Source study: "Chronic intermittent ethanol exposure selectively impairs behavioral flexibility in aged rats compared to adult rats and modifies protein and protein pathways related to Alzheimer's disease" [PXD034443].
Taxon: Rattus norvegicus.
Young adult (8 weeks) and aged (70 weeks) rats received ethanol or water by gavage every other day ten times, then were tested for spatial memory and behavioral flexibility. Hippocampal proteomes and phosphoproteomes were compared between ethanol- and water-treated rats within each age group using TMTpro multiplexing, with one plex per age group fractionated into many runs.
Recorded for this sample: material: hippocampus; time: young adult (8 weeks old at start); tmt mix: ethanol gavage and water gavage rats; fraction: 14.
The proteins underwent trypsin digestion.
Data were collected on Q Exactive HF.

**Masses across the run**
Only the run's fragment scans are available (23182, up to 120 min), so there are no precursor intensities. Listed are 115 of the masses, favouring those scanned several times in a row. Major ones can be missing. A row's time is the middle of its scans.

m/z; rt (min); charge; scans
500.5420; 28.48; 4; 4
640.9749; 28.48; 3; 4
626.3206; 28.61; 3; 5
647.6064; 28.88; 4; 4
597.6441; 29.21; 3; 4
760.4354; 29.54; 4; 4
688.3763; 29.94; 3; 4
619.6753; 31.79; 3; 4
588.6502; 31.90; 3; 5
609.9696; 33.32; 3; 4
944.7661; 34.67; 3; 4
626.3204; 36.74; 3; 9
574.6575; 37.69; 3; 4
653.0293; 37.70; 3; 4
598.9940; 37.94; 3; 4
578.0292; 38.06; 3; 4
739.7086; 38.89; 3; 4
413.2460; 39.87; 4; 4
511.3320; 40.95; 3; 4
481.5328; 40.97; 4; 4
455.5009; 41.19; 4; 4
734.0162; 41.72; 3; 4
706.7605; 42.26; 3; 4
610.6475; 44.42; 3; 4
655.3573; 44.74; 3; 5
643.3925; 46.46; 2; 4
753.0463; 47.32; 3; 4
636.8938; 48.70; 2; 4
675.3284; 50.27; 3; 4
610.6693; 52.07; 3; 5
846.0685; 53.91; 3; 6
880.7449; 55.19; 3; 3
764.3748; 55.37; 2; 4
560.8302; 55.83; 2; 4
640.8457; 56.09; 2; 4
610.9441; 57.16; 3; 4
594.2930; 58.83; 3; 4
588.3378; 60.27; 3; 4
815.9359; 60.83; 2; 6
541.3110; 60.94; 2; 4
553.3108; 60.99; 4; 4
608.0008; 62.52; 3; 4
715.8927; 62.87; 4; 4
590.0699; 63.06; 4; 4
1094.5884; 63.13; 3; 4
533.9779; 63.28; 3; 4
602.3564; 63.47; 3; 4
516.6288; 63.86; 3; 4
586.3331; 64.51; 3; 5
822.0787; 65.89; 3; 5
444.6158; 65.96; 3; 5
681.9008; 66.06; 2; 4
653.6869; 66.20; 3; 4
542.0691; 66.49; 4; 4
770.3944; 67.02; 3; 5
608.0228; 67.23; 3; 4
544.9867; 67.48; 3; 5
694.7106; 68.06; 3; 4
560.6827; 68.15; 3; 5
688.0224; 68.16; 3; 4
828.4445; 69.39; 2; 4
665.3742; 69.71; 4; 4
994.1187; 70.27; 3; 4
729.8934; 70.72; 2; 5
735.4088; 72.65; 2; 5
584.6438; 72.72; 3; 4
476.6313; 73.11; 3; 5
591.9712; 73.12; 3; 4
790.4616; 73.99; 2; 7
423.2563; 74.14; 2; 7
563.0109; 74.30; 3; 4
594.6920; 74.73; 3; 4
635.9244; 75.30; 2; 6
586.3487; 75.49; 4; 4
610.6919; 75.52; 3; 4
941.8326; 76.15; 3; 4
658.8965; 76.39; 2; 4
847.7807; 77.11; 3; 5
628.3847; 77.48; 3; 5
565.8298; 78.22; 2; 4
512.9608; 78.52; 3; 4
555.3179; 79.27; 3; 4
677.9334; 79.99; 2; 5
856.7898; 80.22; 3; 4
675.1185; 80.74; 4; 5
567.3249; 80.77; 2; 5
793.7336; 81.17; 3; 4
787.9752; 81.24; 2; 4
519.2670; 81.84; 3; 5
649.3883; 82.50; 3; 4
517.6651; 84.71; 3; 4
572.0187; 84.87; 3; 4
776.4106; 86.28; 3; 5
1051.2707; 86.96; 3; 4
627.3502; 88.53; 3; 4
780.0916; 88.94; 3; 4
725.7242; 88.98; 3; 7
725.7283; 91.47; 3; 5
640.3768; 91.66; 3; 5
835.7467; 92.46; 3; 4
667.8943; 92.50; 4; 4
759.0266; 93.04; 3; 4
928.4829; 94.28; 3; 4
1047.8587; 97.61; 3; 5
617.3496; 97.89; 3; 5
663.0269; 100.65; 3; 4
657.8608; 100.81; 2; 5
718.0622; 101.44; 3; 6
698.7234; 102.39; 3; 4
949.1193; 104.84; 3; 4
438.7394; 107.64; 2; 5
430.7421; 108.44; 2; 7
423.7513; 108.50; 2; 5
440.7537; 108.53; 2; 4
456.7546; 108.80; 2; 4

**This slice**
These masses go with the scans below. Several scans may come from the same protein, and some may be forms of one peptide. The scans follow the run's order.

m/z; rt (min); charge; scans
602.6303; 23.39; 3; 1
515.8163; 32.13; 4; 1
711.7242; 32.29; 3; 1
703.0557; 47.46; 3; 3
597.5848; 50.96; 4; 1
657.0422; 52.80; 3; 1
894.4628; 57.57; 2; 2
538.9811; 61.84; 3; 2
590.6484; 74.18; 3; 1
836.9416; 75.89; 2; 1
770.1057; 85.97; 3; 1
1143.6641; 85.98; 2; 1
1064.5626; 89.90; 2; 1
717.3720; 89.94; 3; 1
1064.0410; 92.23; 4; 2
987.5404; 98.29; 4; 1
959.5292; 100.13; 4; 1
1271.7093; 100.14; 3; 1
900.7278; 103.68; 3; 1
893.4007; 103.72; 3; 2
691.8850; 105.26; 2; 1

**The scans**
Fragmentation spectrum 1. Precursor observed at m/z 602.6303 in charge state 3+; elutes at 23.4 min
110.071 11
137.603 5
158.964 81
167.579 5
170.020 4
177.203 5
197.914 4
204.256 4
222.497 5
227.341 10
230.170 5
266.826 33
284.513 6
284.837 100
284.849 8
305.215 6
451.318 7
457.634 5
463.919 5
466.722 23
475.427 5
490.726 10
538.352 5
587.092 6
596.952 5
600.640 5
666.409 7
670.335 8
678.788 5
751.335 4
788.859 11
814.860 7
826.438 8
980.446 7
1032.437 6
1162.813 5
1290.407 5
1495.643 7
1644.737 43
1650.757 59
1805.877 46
Top hit: (tmtpro)-DRC(cam)EDC(cam)SGAK(tmtpro)
Assignment confidence: good, 90%
Matched peaks: intact tag 305.215 | y1 451.318 | b5++ 490.726 | precursor-NH3+++ 596.952 | y4 666.409 | y5 826.438 | b5 980.446 | precursor 1805.877

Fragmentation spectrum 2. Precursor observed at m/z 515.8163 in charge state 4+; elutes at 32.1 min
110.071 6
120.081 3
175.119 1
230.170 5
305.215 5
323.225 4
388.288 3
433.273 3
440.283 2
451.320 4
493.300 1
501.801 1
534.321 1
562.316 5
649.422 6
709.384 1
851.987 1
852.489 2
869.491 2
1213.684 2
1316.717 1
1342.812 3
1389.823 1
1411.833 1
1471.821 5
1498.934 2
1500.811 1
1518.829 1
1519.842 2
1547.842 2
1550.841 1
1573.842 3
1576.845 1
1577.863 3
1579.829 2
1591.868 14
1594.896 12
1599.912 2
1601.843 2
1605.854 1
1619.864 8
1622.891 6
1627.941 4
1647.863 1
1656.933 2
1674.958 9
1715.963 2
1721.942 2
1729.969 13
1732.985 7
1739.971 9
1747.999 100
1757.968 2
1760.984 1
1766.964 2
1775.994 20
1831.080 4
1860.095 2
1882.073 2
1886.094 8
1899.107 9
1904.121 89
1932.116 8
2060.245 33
Top hit: (tmtpro)-QEFNK(tmtpro)RPTK(tmtpro)
Assignment confidence: good, 90%
Matched peaks: imm F 120.081 | intact tag 305.215 | b1 433.273 | y1 451.320 | a2 534.321 | b2 562.316 | y3 649.422 | b3 709.384 | b6 1411.833 | y7 1498.934 | precursor 2060.245

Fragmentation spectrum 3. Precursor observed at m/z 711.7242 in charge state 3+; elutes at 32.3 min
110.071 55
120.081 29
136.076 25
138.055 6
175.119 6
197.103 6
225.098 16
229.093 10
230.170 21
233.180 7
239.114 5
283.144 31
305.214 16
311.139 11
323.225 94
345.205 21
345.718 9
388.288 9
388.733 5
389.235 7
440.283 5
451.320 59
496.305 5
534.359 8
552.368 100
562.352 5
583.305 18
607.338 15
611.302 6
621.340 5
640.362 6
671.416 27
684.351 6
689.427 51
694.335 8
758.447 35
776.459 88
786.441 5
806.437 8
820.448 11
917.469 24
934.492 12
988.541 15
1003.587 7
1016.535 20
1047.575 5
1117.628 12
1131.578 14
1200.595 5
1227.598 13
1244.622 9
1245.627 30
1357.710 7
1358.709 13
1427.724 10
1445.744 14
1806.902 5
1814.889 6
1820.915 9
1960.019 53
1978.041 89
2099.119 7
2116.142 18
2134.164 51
Top hit: (tmtpro)-FYSSQVNNISHTK(tmtpro)
Assignment confidence: firm, 99%
Matched peaks: imm H 110.071 | imm F 120.081 | imm Y 136.076 | SH-CO internal 197.103 | SH internal 225.098 | NN internal 229.093 | HT internal 239.114 | intact tag 305.214 | y4++ 388.733 | y1 451.320 | y2-H2O 534.359 | y2 552.368 | y3-H2O 671.416 | y3 689.427 | y4-H2O 758.447 | y4 776.459 | b5 917.469 | a6 988.541 | y6 1003.587 | b6 1016.535 | y7 1117.628 | b8-NH3 1227.598 | b8 1244.622 | b9 1357.710 | b10-NH3 1427.724

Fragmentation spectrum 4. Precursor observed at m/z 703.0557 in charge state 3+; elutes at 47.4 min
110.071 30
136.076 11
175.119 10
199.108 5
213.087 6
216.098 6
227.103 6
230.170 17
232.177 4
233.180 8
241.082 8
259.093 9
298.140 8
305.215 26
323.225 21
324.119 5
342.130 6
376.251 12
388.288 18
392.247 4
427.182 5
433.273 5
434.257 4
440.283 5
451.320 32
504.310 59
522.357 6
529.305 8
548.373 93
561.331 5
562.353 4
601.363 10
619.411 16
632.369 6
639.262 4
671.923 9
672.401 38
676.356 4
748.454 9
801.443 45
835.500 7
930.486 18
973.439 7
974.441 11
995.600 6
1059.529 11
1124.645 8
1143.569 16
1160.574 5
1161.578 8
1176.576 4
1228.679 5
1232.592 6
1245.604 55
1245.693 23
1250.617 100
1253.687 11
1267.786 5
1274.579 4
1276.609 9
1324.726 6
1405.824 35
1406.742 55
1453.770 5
Top hit: (tmtpro)-AQPAEEETLSQAPK(tmtpro)
Assignment confidence: firm, 99%
Matched peaks: PAE internal 298.140 | intact tag 305.215 | b1 376.251 | PAEE internal 427.182 | y1 451.320 | b2 504.310 | y2 548.373 | b3 601.363 | y3 619.411 | b4 672.401 | b5 801.443 | b6 930.486 | b7 1059.529 | b8 1160.574

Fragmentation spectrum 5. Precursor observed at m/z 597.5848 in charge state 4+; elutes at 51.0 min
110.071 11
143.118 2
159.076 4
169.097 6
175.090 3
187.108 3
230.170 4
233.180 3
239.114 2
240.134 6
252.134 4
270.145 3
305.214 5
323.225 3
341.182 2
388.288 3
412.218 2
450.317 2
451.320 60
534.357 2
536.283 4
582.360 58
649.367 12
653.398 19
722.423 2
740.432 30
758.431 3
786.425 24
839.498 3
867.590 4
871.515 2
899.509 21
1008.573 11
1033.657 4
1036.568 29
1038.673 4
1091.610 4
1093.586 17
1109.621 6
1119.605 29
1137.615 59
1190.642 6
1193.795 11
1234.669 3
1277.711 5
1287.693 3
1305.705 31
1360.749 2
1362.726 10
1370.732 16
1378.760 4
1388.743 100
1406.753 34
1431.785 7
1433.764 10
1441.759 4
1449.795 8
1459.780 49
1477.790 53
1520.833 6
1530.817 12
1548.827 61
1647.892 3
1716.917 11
Top hit: (tmtpro)-C(cam)AIHLHTPATAAVSAMK(tmtpro)
Assignment confidence: firm, 99%
Matched peaks: imm H 110.071 | SA internal 159.076 | PA internal 169.097 | VS internal 187.108 | HT internal 239.114 | TPA-H2O internal 252.134 | TPA internal 270.145 | intact tag 305.214 | PATA internal 341.182 | PATAA internal 412.218 | y1 451.320 | b2 536.283 | y2 582.360 | b3 649.367 | y3 653.398 | y4-H2O 722.423 | y4 740.432 | a4 758.431 | b4 786.425 | y5 839.498 | a5 871.515 | b5 899.509 | a6 1008.573 | b6 1036.568 | a7 1109.621 | b7-H2O 1119.605 | b7 1137.615 | b8 1234.669 | a9 1277.711 | b9-H2O 1287.693 | b9 1305.705 | a10 1378.760 | b10-H2O 1388.743 | b10 1406.753 | a11 1449.795 | b11-H2O 1459.780 | b11 1477.790 | a12 1520.833 | b12-H2O 1530.817 | b12 1548.827 | b13 1647.892 | b14-H2O 1716.917

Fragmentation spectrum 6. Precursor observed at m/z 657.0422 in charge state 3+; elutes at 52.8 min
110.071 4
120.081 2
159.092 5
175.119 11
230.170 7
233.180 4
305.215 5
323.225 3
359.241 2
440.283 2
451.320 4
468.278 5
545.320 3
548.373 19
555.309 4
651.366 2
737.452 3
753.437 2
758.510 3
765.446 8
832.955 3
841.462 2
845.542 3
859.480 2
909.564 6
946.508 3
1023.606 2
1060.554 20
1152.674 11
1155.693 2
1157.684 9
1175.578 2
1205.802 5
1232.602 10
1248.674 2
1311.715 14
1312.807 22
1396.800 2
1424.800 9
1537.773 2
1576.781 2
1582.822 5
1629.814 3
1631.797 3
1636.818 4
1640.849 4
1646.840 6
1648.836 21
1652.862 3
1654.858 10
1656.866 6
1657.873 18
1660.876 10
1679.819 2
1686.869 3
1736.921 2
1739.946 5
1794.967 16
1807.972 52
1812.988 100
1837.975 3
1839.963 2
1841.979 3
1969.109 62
Top hit: (tmtpro)-K(tmtpro)GN(deam)NSSNIWALR
Assignment confidence: firm, 99%
Matched peaks: imm W 159.092 | y1 175.119 | intact tag 305.215 | y3 359.241 | y4 545.320 | precursor-NH3+++ 651.366 | b10-NH3++ 832.955 | b10++ 841.462 | y7 859.480 | b3 909.564 | y8 946.508 | b4 1023.606 | y9 1060.554 | y10 1175.578 | y11 1232.602 | b7 1311.715 | a8 1396.800 | b8 1424.800 | precursor 1969.109

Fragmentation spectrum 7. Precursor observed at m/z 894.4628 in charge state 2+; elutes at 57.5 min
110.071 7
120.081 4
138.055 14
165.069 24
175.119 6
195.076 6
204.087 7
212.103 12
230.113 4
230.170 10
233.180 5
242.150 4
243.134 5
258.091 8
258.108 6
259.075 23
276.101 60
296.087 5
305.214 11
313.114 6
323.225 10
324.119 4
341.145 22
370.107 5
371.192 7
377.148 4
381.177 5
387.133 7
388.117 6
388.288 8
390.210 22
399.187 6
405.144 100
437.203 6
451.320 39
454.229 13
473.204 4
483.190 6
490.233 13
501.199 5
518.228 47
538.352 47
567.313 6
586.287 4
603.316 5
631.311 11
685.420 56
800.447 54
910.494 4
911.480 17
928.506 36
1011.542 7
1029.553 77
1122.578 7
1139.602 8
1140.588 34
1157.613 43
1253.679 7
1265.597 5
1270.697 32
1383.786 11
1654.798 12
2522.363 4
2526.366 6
Top hit: M(ox)QELLQTQDFSK(tmtpro)
Assignment confidence: firm, 99%
Matched peaks: imm F 120.081 | b2-CH4SO 212.103 | QT internal 230.113 | LQ internal 242.150 | EL internal 243.134 | b2-H2O 258.091 | QE internal 258.108 | b2-NH3 259.075 | b2 276.101 | intact tag 305.214 | b3-CH4SO 341.145 | QEL internal 371.192 | a3 377.148 | b3-H2O 387.133 | b3-NH3 388.117 | b3 405.144 | y1 451.320 | b4-CH4SO 454.229 | a4 490.233 | b4-NH3 501.199 | b4 518.228 | y2 538.352 | b5-CH4SO 567.313 | a5 603.316 | b5 631.311 | y3 685.420 | y4 800.447 | y5-H2O 910.494 | y5-NH3 911.480 | y5 928.506 | y6-H2O 1011.542 | y6 1029.553 | y7-H2O 1139.602 | y7-NH3 1140.588 | y7 1157.613 | y8-NH3 1253.679 | y8 1270.697 | y9 1383.786

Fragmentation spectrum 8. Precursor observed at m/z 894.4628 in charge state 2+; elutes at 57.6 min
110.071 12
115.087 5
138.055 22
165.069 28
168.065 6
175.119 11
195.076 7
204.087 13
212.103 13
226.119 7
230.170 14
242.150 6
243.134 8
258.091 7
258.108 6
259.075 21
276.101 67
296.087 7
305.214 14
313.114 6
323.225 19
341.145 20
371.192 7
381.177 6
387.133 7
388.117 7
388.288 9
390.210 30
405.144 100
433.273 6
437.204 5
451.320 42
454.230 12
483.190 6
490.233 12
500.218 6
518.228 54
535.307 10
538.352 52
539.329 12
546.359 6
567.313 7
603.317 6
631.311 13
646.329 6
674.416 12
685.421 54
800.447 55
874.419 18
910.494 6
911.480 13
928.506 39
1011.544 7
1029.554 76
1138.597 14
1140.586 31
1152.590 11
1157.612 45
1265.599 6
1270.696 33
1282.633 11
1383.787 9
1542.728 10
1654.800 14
Same precursor as scan 7 and at about the same time. Shared peaks include that scan's y2, y3, y4, y5, y6, y7, y8 and y9.
Top hit: M(ox)QELLQTQDFSK(tmtpro)
Assignment confidence: firm, 99%
Matched peaks: b2-CH4SO 212.103 | LQ internal 242.150 | EL internal 243.134 | b2-H2O 258.091 | QE internal 258.108 | b2-NH3 259.075 | b2 276.101 | intact tag 305.214 | b3-CH4SO 341.145 | QEL internal 371.192 | b3-H2O 387.133 | b3-NH3 388.117 | b3 405.144 | y1 451.320 | b4-CH4SO 454.230 | a4 490.233 | b4-H2O 500.218 | b4 518.228 | y2 538.352 | b5-CH4SO 567.313 | a5 603.317 | b5 631.311 | y3 685.421 | y4 800.447 | y5-H2O 910.494 | y5-NH3 911.480 | y5 928.506 | y6-H2O 1011.544 | y6 1029.554 | y7-NH3 1140.586 | y7 1157.612 | y8 1270.696 | y9 1383.787

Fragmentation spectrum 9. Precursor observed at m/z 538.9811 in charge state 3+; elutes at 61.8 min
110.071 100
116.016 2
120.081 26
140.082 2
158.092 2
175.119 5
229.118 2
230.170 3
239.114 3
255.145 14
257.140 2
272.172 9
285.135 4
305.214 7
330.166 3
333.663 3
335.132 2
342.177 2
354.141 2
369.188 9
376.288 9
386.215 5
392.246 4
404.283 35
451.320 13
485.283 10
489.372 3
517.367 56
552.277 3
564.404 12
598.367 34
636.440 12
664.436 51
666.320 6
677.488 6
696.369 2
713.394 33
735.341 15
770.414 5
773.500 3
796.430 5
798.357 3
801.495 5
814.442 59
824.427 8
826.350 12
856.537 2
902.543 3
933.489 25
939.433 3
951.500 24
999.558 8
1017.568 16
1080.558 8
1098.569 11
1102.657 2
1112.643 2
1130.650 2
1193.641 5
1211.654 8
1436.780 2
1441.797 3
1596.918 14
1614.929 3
Top hit: (tmtpro)-VLFHTDLVNPR
Assignment confidence: firm, 99%
Matched peaks: imm H 110.071 | imm F 120.081 | y1-NH3 158.092 | y1 175.119 | DL internal 229.118 | HT internal 239.114 | y2-NH3 255.145 | FH-CO internal 257.140 | y2 272.172 | FH internal 285.135 | intact tag 305.214 | TDL internal 330.166 | HTD internal 354.141 | y3-NH3 369.188 | a1 376.288 | y3 386.215 | b4-H2O++ 392.246 | b1 404.283 | y4 485.283 | a2 489.372 | b2 517.367 | y5 598.367 | a3 636.440 | b3 664.436 | y6-NH3 696.369 | y6 713.394 | a4 773.500 | y7-H2O 796.430 | b4 801.495 | y7 814.442 | b5 902.543 | y8-H2O 933.489 | y8 951.500 | b6-H2O 999.558 | b6 1017.568 | y9-H2O 1080.558 | y9 1098.569 | a7 1102.657 | b7-H2O 1112.643 | b7 1130.650 | y10-H2O 1193.641 | y10 1211.654 | precursor 1614.929
Apparently also in the isolation window: (tmtpro)-SC(cam)NC(cam)LLLK(tmtpro), 3+, precursor 539.31. Ions: y1 451.320 | b2 552.277 | y2 564.404 | b3 666.320 | y3 677.488 | b4 826.350 | b5 939.433

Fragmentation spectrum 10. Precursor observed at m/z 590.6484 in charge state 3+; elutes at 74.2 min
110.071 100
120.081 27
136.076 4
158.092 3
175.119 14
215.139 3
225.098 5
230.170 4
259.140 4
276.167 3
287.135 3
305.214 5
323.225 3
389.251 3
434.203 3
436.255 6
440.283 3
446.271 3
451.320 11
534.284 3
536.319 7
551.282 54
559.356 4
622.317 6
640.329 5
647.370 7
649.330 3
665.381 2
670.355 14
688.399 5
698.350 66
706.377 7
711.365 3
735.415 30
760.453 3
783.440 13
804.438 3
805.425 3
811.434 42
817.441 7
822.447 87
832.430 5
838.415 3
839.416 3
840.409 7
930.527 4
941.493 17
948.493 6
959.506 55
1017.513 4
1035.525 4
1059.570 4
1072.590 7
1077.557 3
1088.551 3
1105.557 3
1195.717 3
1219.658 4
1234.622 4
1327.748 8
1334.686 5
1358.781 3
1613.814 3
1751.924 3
Top hit: (tmtpro)-MDFIHSAQFLTR
Assignment confidence: firm, 99%
Matched peaks: imm H 110.071 | imm F 120.081 | y1-NH3 158.092 | y1 175.119 | LT internal 215.139 | HS internal 225.098 | y2-NH3 259.140 | y2 276.167 | SAQ internal 287.135 | intact tag 305.214 | y3 389.251 | SAQF internal 434.203 | b1 436.255 | y4 536.319 | b2 551.282 | a3 670.355 | b3 698.350 | y6 735.415 | a4 783.440 | y7-H2O 804.438 | y7-NH3 805.425 | b4 811.434 | y7 822.447 | y8-H2O 941.493 | b5 948.493 | y8 959.506 | b6-H2O 1017.513 | b6 1035.525 | y9 1072.590 | b7-H2O 1088.551 | y10 1219.658 | b8 1234.622 | y11 1334.686

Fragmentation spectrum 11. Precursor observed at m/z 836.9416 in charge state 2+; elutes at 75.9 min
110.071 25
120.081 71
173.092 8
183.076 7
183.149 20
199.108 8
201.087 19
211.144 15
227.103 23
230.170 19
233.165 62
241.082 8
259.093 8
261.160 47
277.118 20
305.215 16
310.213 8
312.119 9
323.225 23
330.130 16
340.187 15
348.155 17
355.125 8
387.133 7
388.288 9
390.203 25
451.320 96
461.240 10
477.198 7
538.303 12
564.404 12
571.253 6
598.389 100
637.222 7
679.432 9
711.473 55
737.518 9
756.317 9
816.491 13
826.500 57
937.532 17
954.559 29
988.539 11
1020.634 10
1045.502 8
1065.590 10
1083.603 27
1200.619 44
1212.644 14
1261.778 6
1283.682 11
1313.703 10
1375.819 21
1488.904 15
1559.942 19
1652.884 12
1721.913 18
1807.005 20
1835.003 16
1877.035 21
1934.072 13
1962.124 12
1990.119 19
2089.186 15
Top hit: LFEAEEQDLFK(tmtpro)
Assignment confidence: firm, 99%
Matched peaks: imm F 120.081 | EA-CO internal 173.092 | EA-H2O internal 183.076 | EA internal 201.087 | a2 233.165 | EE-H2O internal 241.082 | EE internal 259.093 | b2 261.160 | FE internal 277.118 | intact tag 305.215 | EAE-H2O internal 312.119 | EAE internal 330.130 | FEA internal 348.155 | b3 390.203 | y1 451.320 | b4 461.240 | FEAE internal 477.198 | y2 598.389 | y3 711.473 | y4 826.500 | y5-NH3 937.532 | y5 954.559 | y6-H2O 1065.590 | y6 1083.603 | y7 1212.644 | y8 1283.682

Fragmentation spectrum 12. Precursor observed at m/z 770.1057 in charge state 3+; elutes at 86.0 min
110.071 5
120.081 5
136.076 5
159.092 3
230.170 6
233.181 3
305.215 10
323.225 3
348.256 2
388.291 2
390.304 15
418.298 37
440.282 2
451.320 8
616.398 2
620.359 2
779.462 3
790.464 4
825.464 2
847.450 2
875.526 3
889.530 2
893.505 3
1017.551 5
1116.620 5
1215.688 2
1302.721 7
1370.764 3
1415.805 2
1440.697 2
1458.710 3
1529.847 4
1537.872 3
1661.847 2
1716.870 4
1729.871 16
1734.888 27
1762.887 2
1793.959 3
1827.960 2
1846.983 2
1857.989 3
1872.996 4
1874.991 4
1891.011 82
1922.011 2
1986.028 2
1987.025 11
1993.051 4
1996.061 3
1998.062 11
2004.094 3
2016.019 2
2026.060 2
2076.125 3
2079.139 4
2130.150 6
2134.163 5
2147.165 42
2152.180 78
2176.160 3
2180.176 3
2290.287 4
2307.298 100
Top hit: (tmtpro)-IPTYNISVVGLSGTEK(tmtpro) with a sodium ion in place of a proton (+21.982 Da) (unlocalised)
Assignment confidence: good, 90%
Matched peaks: imm Y 136.076 | intact tag 305.215 | a1 390.304 | b1 418.298 | y1 451.320 | b3 616.398 | b4 779.462 | y5 847.450 | b5 893.505 | y7 1017.551 | y8 1116.620 | y9 1215.688 | y10 1302.721 | y11 1415.805 | y12 1529.847 | y14 1793.959 | b15 1857.989 | y15-H2O 1872.996 | y15 1891.011

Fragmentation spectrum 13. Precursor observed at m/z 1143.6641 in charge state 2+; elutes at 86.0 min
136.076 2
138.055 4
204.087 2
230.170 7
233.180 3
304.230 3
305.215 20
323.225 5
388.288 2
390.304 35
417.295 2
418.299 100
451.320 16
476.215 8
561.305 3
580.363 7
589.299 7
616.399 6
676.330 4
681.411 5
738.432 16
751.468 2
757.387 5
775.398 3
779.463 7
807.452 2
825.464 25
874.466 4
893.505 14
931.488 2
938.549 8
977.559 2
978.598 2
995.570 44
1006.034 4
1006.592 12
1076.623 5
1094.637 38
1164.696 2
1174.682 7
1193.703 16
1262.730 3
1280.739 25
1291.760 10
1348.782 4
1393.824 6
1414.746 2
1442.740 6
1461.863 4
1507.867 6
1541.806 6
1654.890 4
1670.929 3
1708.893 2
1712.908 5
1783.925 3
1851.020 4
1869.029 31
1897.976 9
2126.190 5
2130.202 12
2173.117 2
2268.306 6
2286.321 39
Compared with scan 12, this peptide measures about 21.98 Da lighter. The peaks in common include that scan's b1, b3, b4, b5 and y1. Shifted by that mass: that scan's y5 to 825.464, y7 to 995.570, y8 to 1094.637, y9 to 1193.703, y10 to 1280.739.
Top hit: (tmtpro)-IPTYNISVVGLSGTEK(tmtpro)
Assignment confidence: firm, 99%
Matched peaks: imm Y 136.076 | intact tag 305.215 | a1 390.304 | b1 418.299 | y1 451.320 | PTYN internal 476.215 | y2 580.363 | PTYNI internal 589.299 | b3 616.399 | PTYNIS internal 676.330 | y3 681.411 | y4 738.432 | a4 751.468 | b4 779.463 | y5-H2O 807.452 | y5 825.464 | b5 893.505 | y6 938.549 | y7-H2O 977.559 | a6 978.598 | y7 995.570 | b6 1006.592 | y8-H2O 1076.623 | y8 1094.637 | b8-H2O 1174.682 | y9 1193.703 | y10-H2O 1262.730 | y10 1280.739 | b9 1291.760 | b10 1348.782 | y11 1393.824 | b11 1461.863 | y12 1507.867 | y13 1670.929 | y15-H2O 1851.020 | y15 1869.029 | precursor 2286.321

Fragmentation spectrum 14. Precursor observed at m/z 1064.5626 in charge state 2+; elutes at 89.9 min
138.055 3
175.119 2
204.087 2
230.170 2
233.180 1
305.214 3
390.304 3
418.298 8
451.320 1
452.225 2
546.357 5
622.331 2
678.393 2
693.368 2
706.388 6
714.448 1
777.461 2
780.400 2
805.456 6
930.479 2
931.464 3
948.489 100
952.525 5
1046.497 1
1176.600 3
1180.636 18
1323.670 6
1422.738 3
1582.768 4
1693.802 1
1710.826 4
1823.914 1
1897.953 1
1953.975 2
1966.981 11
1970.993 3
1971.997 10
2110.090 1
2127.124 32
Top hit: (tmtpro)-LQC(cam)VFLDPASAGIGYGR
Assignment confidence: firm, 99%
Matched peaks: y1 175.119 | intact tag 305.214 | a1 390.304 | b1 418.298 | y4 452.225 | b2 546.357 | y6 622.331 | a3 678.393 | y7 693.368 | b3 706.388 | a4 777.461 | y8 780.400 | b4 805.456 | y10-H2O 930.479 | y10-NH3 931.464 | y10 948.489 | b5 952.525 | y11-NH3 1046.497 | y12 1176.600 | b7 1180.636 | y13 1323.670 | y14 1422.738 | y15 1582.768 | y16-NH3 1693.802 | y16 1710.826

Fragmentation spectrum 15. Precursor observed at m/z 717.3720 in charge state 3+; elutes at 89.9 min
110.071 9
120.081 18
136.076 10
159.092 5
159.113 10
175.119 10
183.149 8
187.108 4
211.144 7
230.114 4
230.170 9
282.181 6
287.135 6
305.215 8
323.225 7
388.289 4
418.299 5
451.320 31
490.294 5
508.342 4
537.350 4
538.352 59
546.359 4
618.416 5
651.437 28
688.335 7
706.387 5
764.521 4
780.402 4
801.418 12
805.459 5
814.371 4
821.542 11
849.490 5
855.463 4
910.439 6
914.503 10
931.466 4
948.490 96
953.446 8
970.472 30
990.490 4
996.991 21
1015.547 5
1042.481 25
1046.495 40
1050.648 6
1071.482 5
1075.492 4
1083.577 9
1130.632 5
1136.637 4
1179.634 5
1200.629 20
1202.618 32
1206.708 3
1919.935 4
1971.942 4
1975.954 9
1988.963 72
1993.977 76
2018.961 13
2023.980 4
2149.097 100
Top hit: (tmtpro)-LQC(cam)VFLDPASAGIGYGR with a sodium ion in place of a proton (+21.982 Da); the site is not settled
Assignment confidence: tentative, 40%
Other possibilities: another sequence or form, tentative, 60%
Matched peaks: imm F 120.081 | imm Y 136.076 | y1 175.119 | ASA internal 230.114 | ASAG internal 287.135 | intact tag 305.215 | b1 418.299 | b2 546.359 | b3 706.387 | y8 780.402 | b4 805.459 | y10-NH3 931.466 | y10 948.490 | b7 1202.618

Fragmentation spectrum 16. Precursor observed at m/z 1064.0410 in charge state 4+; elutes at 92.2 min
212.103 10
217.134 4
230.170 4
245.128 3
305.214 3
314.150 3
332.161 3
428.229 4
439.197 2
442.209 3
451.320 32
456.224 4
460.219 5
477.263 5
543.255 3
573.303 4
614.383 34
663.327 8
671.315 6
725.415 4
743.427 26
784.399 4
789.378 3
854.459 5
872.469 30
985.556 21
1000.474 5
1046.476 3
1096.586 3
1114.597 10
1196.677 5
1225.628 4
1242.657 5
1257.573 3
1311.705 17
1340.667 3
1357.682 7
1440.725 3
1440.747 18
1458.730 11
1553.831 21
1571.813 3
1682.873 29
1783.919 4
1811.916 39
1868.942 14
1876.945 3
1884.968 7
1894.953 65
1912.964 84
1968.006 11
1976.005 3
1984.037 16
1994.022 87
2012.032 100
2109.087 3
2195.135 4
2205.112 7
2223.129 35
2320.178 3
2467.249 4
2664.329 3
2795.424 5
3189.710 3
Top hit: (tmtpro)-GDADTK(tmtpro)DELEETVPNPFSQLTDQELEEYK(tmtpro)
Assignment confidence: firm, 99%
Matched peaks: PN internal 212.103 | PF-CO internal 217.134 | PF internal 245.128 | intact tag 305.214 | PFS-H2O internal 314.150 | PFS internal 332.161 | y4-NH3++ 428.229 | y1 451.320 | PNPF internal 456.224 | PFSQ internal 460.219 | b2 477.263 | PNPFS internal 543.255 | PFSQL internal 573.303 | y2 614.383 | b4 663.327 | PNPFSQ internal 671.315 | y3-H2O 725.415 | y3 743.427 | y4-H2O 854.459 | y4 872.469 | y5 985.556 | y6-H2O 1096.586 | y6 1114.597 | b6 1196.677 | y7-NH3 1225.628 | y7 1242.657 | b7 1311.705 | y8 1357.682 | y9-H2O 1440.725 | b8 1440.747 | y9 1458.730 | b9 1553.831 | y10 1571.813 | b10 1682.873 | a11 1783.919 | b11 1811.916 | a12 1884.968 | b12-H2O 1894.953 | b12 1912.964 | a13 1984.037 | b13-H2O 1994.022 | b13 2012.032 | b14 2109.087 | a15 2195.135 | b15-H2O 2205.112 | b15 2223.129 | b16 2320.178 | b17 2467.249 | b19-H2O 2664.329 | b20 2795.424

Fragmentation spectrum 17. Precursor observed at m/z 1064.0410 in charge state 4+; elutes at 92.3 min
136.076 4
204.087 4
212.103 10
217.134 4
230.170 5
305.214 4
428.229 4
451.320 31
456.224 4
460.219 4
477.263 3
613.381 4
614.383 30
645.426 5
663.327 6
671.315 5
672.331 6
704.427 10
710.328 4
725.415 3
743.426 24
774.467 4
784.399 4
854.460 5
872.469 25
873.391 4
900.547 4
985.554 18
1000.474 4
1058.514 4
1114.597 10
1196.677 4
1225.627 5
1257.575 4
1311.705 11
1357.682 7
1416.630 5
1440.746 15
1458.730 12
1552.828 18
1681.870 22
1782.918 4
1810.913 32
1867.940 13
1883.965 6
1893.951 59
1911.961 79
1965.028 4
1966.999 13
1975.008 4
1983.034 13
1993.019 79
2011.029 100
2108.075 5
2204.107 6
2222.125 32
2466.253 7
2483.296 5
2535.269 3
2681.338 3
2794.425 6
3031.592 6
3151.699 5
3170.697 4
Same precursor as scan 16 and at about the same time. Recurring here: that scan's y1, y2, y3, y4, y5, y6, y8 and y9.
Top hit: (tmtpro)-GDADTK(tmtpro)DELEETVPNPFSQLTDQELEEYK(tmtpro)
Assignment confidence: good, 90%
Matched peaks: imm Y 136.076 | intact tag 305.214 | y4-NH3++ 428.229 | y1 451.320 | PNPF internal 456.224 | PFSQ internal 460.219 | b2 477.263 | y2 614.383 | b4 663.327 | PNPFSQ internal 671.315 | y3-H2O 725.415 | y3 743.426 | y4-H2O 854.460 | y4 872.469 | y5 985.554 | y6 1114.597 | b6 1196.677 | y7-NH3 1225.627 | b7 1311.705 | y8 1357.682 | b8 1440.746 | y9 1458.730 | y11-H2O 1681.870

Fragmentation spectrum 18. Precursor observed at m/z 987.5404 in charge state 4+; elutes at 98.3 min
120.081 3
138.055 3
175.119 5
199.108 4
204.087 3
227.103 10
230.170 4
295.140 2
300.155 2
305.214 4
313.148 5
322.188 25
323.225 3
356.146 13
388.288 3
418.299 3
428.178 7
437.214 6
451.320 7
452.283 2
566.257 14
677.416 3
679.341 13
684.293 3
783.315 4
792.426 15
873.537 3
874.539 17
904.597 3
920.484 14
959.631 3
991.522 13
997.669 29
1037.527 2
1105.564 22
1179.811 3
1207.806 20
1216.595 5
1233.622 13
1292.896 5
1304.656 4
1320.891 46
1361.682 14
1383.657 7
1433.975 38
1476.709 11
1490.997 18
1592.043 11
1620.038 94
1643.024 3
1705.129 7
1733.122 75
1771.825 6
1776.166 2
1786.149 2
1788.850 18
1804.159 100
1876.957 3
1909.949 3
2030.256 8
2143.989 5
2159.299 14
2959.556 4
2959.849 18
Top hit: (tmtpro)-FLK(tmtpro)PLLIGELAPEEPSQDGAQNAQLIEDFR
Assignment confidence: firm, 99%
Matched peaks: imm F 120.081 | y1 175.119 | PE-CO internal 199.108 | PE internal 227.103 | IGE internal 300.155 | intact tag 305.214 | y2 322.188 | PEE internal 356.146 | PSQD internal 428.178 | y3 437.214 | b1 452.283 | y4 566.257 | y5 679.341 | y6 792.426 | y7 920.484 | y8 991.522 | b3 997.669 | y9 1105.564 | a5 1179.811 | b5 1207.806 | y10-NH3 1216.595 | y10 1233.622 | a6 1292.896 | y11 1304.656 | b6 1320.891 | y12 1361.682 | b7 1433.975 | y13 1476.709 | b8 1490.997 | a9 1592.043 | b9 1620.038 | a10 1705.129 | b10 1733.122 | y16-NH3 1771.825 | a11 1776.166 | b11-H2O 1786.149 | y16 1788.850 | b11 1804.159 | b13 2030.256 | y19 2143.989 | b14 2159.299

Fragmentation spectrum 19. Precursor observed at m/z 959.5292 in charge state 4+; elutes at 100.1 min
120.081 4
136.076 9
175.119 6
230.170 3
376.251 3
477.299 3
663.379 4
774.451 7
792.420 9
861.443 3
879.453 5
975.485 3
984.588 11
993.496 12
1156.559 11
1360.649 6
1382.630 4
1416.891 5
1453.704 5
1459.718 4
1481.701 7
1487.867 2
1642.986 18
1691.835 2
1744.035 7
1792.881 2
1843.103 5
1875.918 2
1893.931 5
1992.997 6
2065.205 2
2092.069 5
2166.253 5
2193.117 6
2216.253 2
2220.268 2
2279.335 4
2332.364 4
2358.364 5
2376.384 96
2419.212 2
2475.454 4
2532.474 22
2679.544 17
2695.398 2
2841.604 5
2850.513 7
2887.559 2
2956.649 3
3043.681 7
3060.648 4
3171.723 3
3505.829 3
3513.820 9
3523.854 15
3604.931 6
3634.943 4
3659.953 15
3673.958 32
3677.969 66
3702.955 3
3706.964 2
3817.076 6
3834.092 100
Top hit: unassigned

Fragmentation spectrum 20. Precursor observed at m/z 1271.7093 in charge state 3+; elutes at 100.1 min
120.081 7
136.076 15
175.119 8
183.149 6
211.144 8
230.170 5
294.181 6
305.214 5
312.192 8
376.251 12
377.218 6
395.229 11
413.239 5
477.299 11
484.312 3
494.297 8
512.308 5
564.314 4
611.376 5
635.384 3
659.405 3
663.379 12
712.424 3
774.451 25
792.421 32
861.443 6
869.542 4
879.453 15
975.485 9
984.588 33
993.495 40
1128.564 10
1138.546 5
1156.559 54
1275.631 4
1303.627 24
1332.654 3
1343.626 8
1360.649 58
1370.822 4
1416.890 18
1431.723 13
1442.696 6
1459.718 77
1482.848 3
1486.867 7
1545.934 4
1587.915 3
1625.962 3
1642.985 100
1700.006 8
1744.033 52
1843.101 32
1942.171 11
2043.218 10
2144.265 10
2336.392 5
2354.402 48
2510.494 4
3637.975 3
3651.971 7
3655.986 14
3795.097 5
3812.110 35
Top hit: (tmtpro)-ATWESNYFGVPLTTVVTPEK(tmtpro)PIPIFIER
Assignment confidence: firm, 99%
Matched peaks: imm F 120.081 | imm Y 136.076 | y1 175.119 | PL-CO internal 183.149 | PL internal 211.144 | PLT-H2O internal 294.181 | intact tag 305.214 | PLT internal 312.192 | b1 376.251 | PLTT internal 413.239 | b2 477.299 | PLTTV internal 512.308 | y4 564.314 | PLTTVV internal 611.376 | a3 635.384 | PEK(tmtpro) internal 659.405 | b3 663.379 | y6 774.451 | b4 792.421 | b5-H2O 861.443 | PEK(tmtpro)PI internal 869.542 | b5 879.453 | b6-H2O 975.485 | y8 984.588 | b6 993.495 | a7 1128.564 | b7-H2O 1138.546 | b7 1156.559 | a8 1275.631 | b8 1303.627 | a9 1332.654 | b9-NH3 1343.626 | b9 1360.649 | y9 1416.890 | a10 1431.723 | b10-NH3 1442.696 | b10 1459.718 | y10 1545.934 | y11-NH3 1625.962 | y11 1642.985 | y12 1744.033 | y13 1843.101 | y14 1942.171 | y15 2043.218 | y16 2144.265 | y18-H2O 2336.392 | y18 2354.402 | y20 2510.494

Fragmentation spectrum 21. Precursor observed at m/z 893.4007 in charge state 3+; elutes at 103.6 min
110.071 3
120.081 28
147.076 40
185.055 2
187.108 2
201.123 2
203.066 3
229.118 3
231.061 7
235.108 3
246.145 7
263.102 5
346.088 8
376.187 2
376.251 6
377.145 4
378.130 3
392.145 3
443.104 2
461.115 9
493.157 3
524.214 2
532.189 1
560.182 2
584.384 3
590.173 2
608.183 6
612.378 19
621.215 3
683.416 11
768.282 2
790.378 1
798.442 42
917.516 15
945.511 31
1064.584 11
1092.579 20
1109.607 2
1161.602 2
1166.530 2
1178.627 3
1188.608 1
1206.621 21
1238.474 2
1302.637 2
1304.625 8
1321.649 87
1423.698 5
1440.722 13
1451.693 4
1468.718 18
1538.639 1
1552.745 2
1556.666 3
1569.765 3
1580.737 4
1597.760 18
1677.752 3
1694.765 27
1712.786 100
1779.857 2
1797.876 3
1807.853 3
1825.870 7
Top hit: (tmtpro)-AVHADFFNDFEDLFDDDDVQ
Assignment confidence: firm, 99%
Matched peaks: imm H 110.071 | imm F 120.081 | y1 147.076 | DD-CO internal 203.066 | y2-NH3 229.118 | DD internal 231.061 | DF-CO internal 235.108 | y2 246.145 | DF internal 263.102 | DDD internal 346.088 | DLF internal 376.187 | b1 376.251 | FND internal 377.145 | FDD internal 378.130 | DFE internal 392.145 | DDDD internal 461.115 | FDDD internal 493.157 | DFFN internal 524.214 | a3 584.384 | b3 612.378 | b4 683.416 | b11-H2O++ 790.378 | b5 798.442 | a6 917.516 | b6 945.511 | a7 1064.584 | b7 1092.579 | a8 1178.627 | b8-H2O 1188.608 | b8 1206.621 | b9-NH3 1304.625 | b9 1321.649 | a10 1440.722 | b10-NH3 1451.693 | b10 1468.718 | a11 1569.765 | b11-NH3 1580.737 | b11 1597.760 | b12-H2O 1694.765 | b12 1712.786 | a13 1797.876 | b13-H2O 1807.853 | b13 1825.870

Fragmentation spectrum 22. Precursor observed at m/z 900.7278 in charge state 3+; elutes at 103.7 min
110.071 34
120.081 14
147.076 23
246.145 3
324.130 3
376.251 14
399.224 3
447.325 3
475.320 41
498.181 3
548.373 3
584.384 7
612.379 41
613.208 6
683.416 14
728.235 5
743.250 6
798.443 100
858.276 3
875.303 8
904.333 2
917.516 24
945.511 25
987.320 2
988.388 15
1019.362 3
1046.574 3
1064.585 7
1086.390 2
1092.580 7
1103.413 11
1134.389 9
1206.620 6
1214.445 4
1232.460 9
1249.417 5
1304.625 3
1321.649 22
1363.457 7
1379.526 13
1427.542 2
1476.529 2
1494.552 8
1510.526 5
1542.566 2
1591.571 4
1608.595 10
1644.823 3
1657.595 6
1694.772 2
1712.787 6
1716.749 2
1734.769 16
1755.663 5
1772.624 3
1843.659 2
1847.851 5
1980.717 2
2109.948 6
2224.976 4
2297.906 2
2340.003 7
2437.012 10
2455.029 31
Against scan 21, this peptide measures about 21.98 Da heavier. Recurring here: that scan's b5, b6, b7, b8, b9, b12, y1 and y2.
Top hit: (tmtpro)-AVHADFFNDFEDLFDDDDVQ + a sodium ion in place of a proton (+21.982 Da) (site open)
Assignment confidence: good, 90%
Matched peaks: imm H 110.071 | imm F 120.081 | y1 147.076 | y2 246.145 | HAD internal 324.130 | b1 376.251 | a2 447.325 | b2 475.320 | y4 498.181 | a3 584.384 | b3 612.379 | y5 613.208 | b4 683.416 | y6 728.235 | b5 798.443 | y7-NH3 858.276 | y7 875.303 | a6 917.516 | b6 945.511 | y8 988.388 | a7 1064.585 | y9-NH3 1086.390 | b7 1092.580 | y9 1103.413 | b8 1206.620 | y10-H2O 1214.445 | y10 1232.460 | b9-NH3 1304.625 | b9 1321.649 | y11 1379.526 | y12-H2O 1476.529 | y12 1494.552 | y13-NH3 1591.571 | y13 1608.595 | b12-H2O 1694.772 | b12 1712.787 | y14 1755.663 | b18-H2O 2437.012 | b18 2455.029

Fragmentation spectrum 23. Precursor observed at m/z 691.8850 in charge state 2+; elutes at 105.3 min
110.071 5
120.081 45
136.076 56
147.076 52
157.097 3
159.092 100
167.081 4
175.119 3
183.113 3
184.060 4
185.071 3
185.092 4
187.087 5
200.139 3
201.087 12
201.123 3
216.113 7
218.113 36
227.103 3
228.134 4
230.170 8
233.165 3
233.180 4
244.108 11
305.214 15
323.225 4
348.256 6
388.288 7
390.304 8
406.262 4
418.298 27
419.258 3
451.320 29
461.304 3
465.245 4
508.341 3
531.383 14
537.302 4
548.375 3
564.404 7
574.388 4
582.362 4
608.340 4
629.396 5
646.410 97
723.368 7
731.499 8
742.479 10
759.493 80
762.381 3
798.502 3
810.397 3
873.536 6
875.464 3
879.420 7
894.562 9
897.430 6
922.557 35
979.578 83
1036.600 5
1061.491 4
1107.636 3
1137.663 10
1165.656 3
Top hit: (tmtpro)-LLDLYGWAQ
Assignment confidence: firm, 99%
Matched peaks: imm Y 136.076 | y1 147.076 | imm W 159.092 | y2-NH3 201.087 | GW-CO internal 216.113 | y2 218.113 | GW internal 244.108 | intact tag 305.214 | a1 390.304 | b1 418.298 | b2 531.383 | b3 646.410 | a4 731.499 | b4 759.493 | a5 894.562 | b5 922.557 | b6 979.578 | a7 1137.663 | b7 1165.656

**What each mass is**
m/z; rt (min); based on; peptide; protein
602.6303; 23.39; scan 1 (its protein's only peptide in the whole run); (tmtpro)-DRC(cam)EDC(cam)SGAK(tmtpro); Dnaja4 (rests on one peptide)
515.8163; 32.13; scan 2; (tmtpro)-QEFNK(tmtpro)RPTK(tmtpro); Ahcyl2
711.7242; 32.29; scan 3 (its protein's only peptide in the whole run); (tmtpro)-FYSSQVNNISHTK(tmtpro); Wasl (rests on one peptide)
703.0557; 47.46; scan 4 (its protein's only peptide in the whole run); (tmtpro)-AQPAEEETLSQAPK(tmtpro); Arhgef25 (rests on one peptide)
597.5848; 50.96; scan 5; (tmtpro)-C(cam)AIHLHTPATAAVSAMK(tmtpro); Add2
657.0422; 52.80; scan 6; (tmtpro)-K(tmtpro)GN(deam)NSSNIWALR; Add2
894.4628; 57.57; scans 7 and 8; M(ox)QELLQTQDFSK(tmtpro); Ehd1
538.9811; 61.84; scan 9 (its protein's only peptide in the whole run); (tmtpro)-VLFHTDLVNPR; Nid2 (rests on one peptide)
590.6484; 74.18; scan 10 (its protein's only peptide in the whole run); (tmtpro)-MDFIHSAQFLTR; Tbc1d14 (rests on one peptide)
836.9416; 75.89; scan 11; LFEAEEQDLFK(tmtpro); Ehd1 (or a close relative)
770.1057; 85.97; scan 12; (tmtpro)-IPTYNISVVGLSGTEK(tmtpro), carrying a sodium ion in place of a proton (+21.982 Da) at an undetermined site; Arhgap35
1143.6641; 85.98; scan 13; (tmtpro)-IPTYNISVVGLSGTEK(tmtpro); Arhgap35
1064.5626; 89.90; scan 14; (tmtpro)-LQC(cam)VFLDPASAGIGYGR; Arhgap35
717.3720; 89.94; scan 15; (tmtpro)-LQC(cam)VFLDPASAGIGYGR, carrying a sodium ion in place of a proton (+21.982 Da) at an undetermined site (only a guess); Arhgap35, if the peptide is right
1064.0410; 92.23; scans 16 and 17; (tmtpro)-GDADTK(tmtpro)DELEETVPNPFSQLTDQELEEYK(tmtpro); Add2
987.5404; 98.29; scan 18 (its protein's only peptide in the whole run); (tmtpro)-FLK(tmtpro)PLLIGELAPEEPSQDGAQNAQLIEDFR; Fads3 (rests on one peptide)
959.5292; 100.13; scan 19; unlabelled; -
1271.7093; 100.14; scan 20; (tmtpro)-ATWESNYFGVPLTTVVTPEK(tmtpro)PIPIFIER; Arhgap35
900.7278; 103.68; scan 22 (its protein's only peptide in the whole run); (tmtpro)-AVHADFFNDFEDLFDDDDVQ plus a sodium ion in place of a proton (+21.982 Da), site not determined; Cops9 (rests on one peptide)
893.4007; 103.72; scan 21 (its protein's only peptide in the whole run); (tmtpro)-AVHADFFNDFEDLFDDDDVQ; Cops9 (rests on one peptide)
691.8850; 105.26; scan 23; (tmtpro)-LLDLYGWAQ; Add2

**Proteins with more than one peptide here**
- Scans 5, 6, 16, 17 and 23: 4 peptides of Beta-adducin (Add2, Q05764). These scans cover residues 77-88, 143-151, 224-240 and 541-569 of its 725 residues.
- Scans 7, 8 and 11: 2 peptides of EH domain-containing protein 1 (Ehd1, Q641Z6). These scans cover residues 270-280 and 359-370 of its 534 residues. 1 of the peptides could also come from a close relative.
- Scans 12, 13, 14 and 20: 3 peptides of Rho GTPase-activating protein 35 (Arhgap35, P81128). These scans cover residues 11-26, 728-744 and 1240-1267 of its 1499 residues. Scan 15 may belong here too.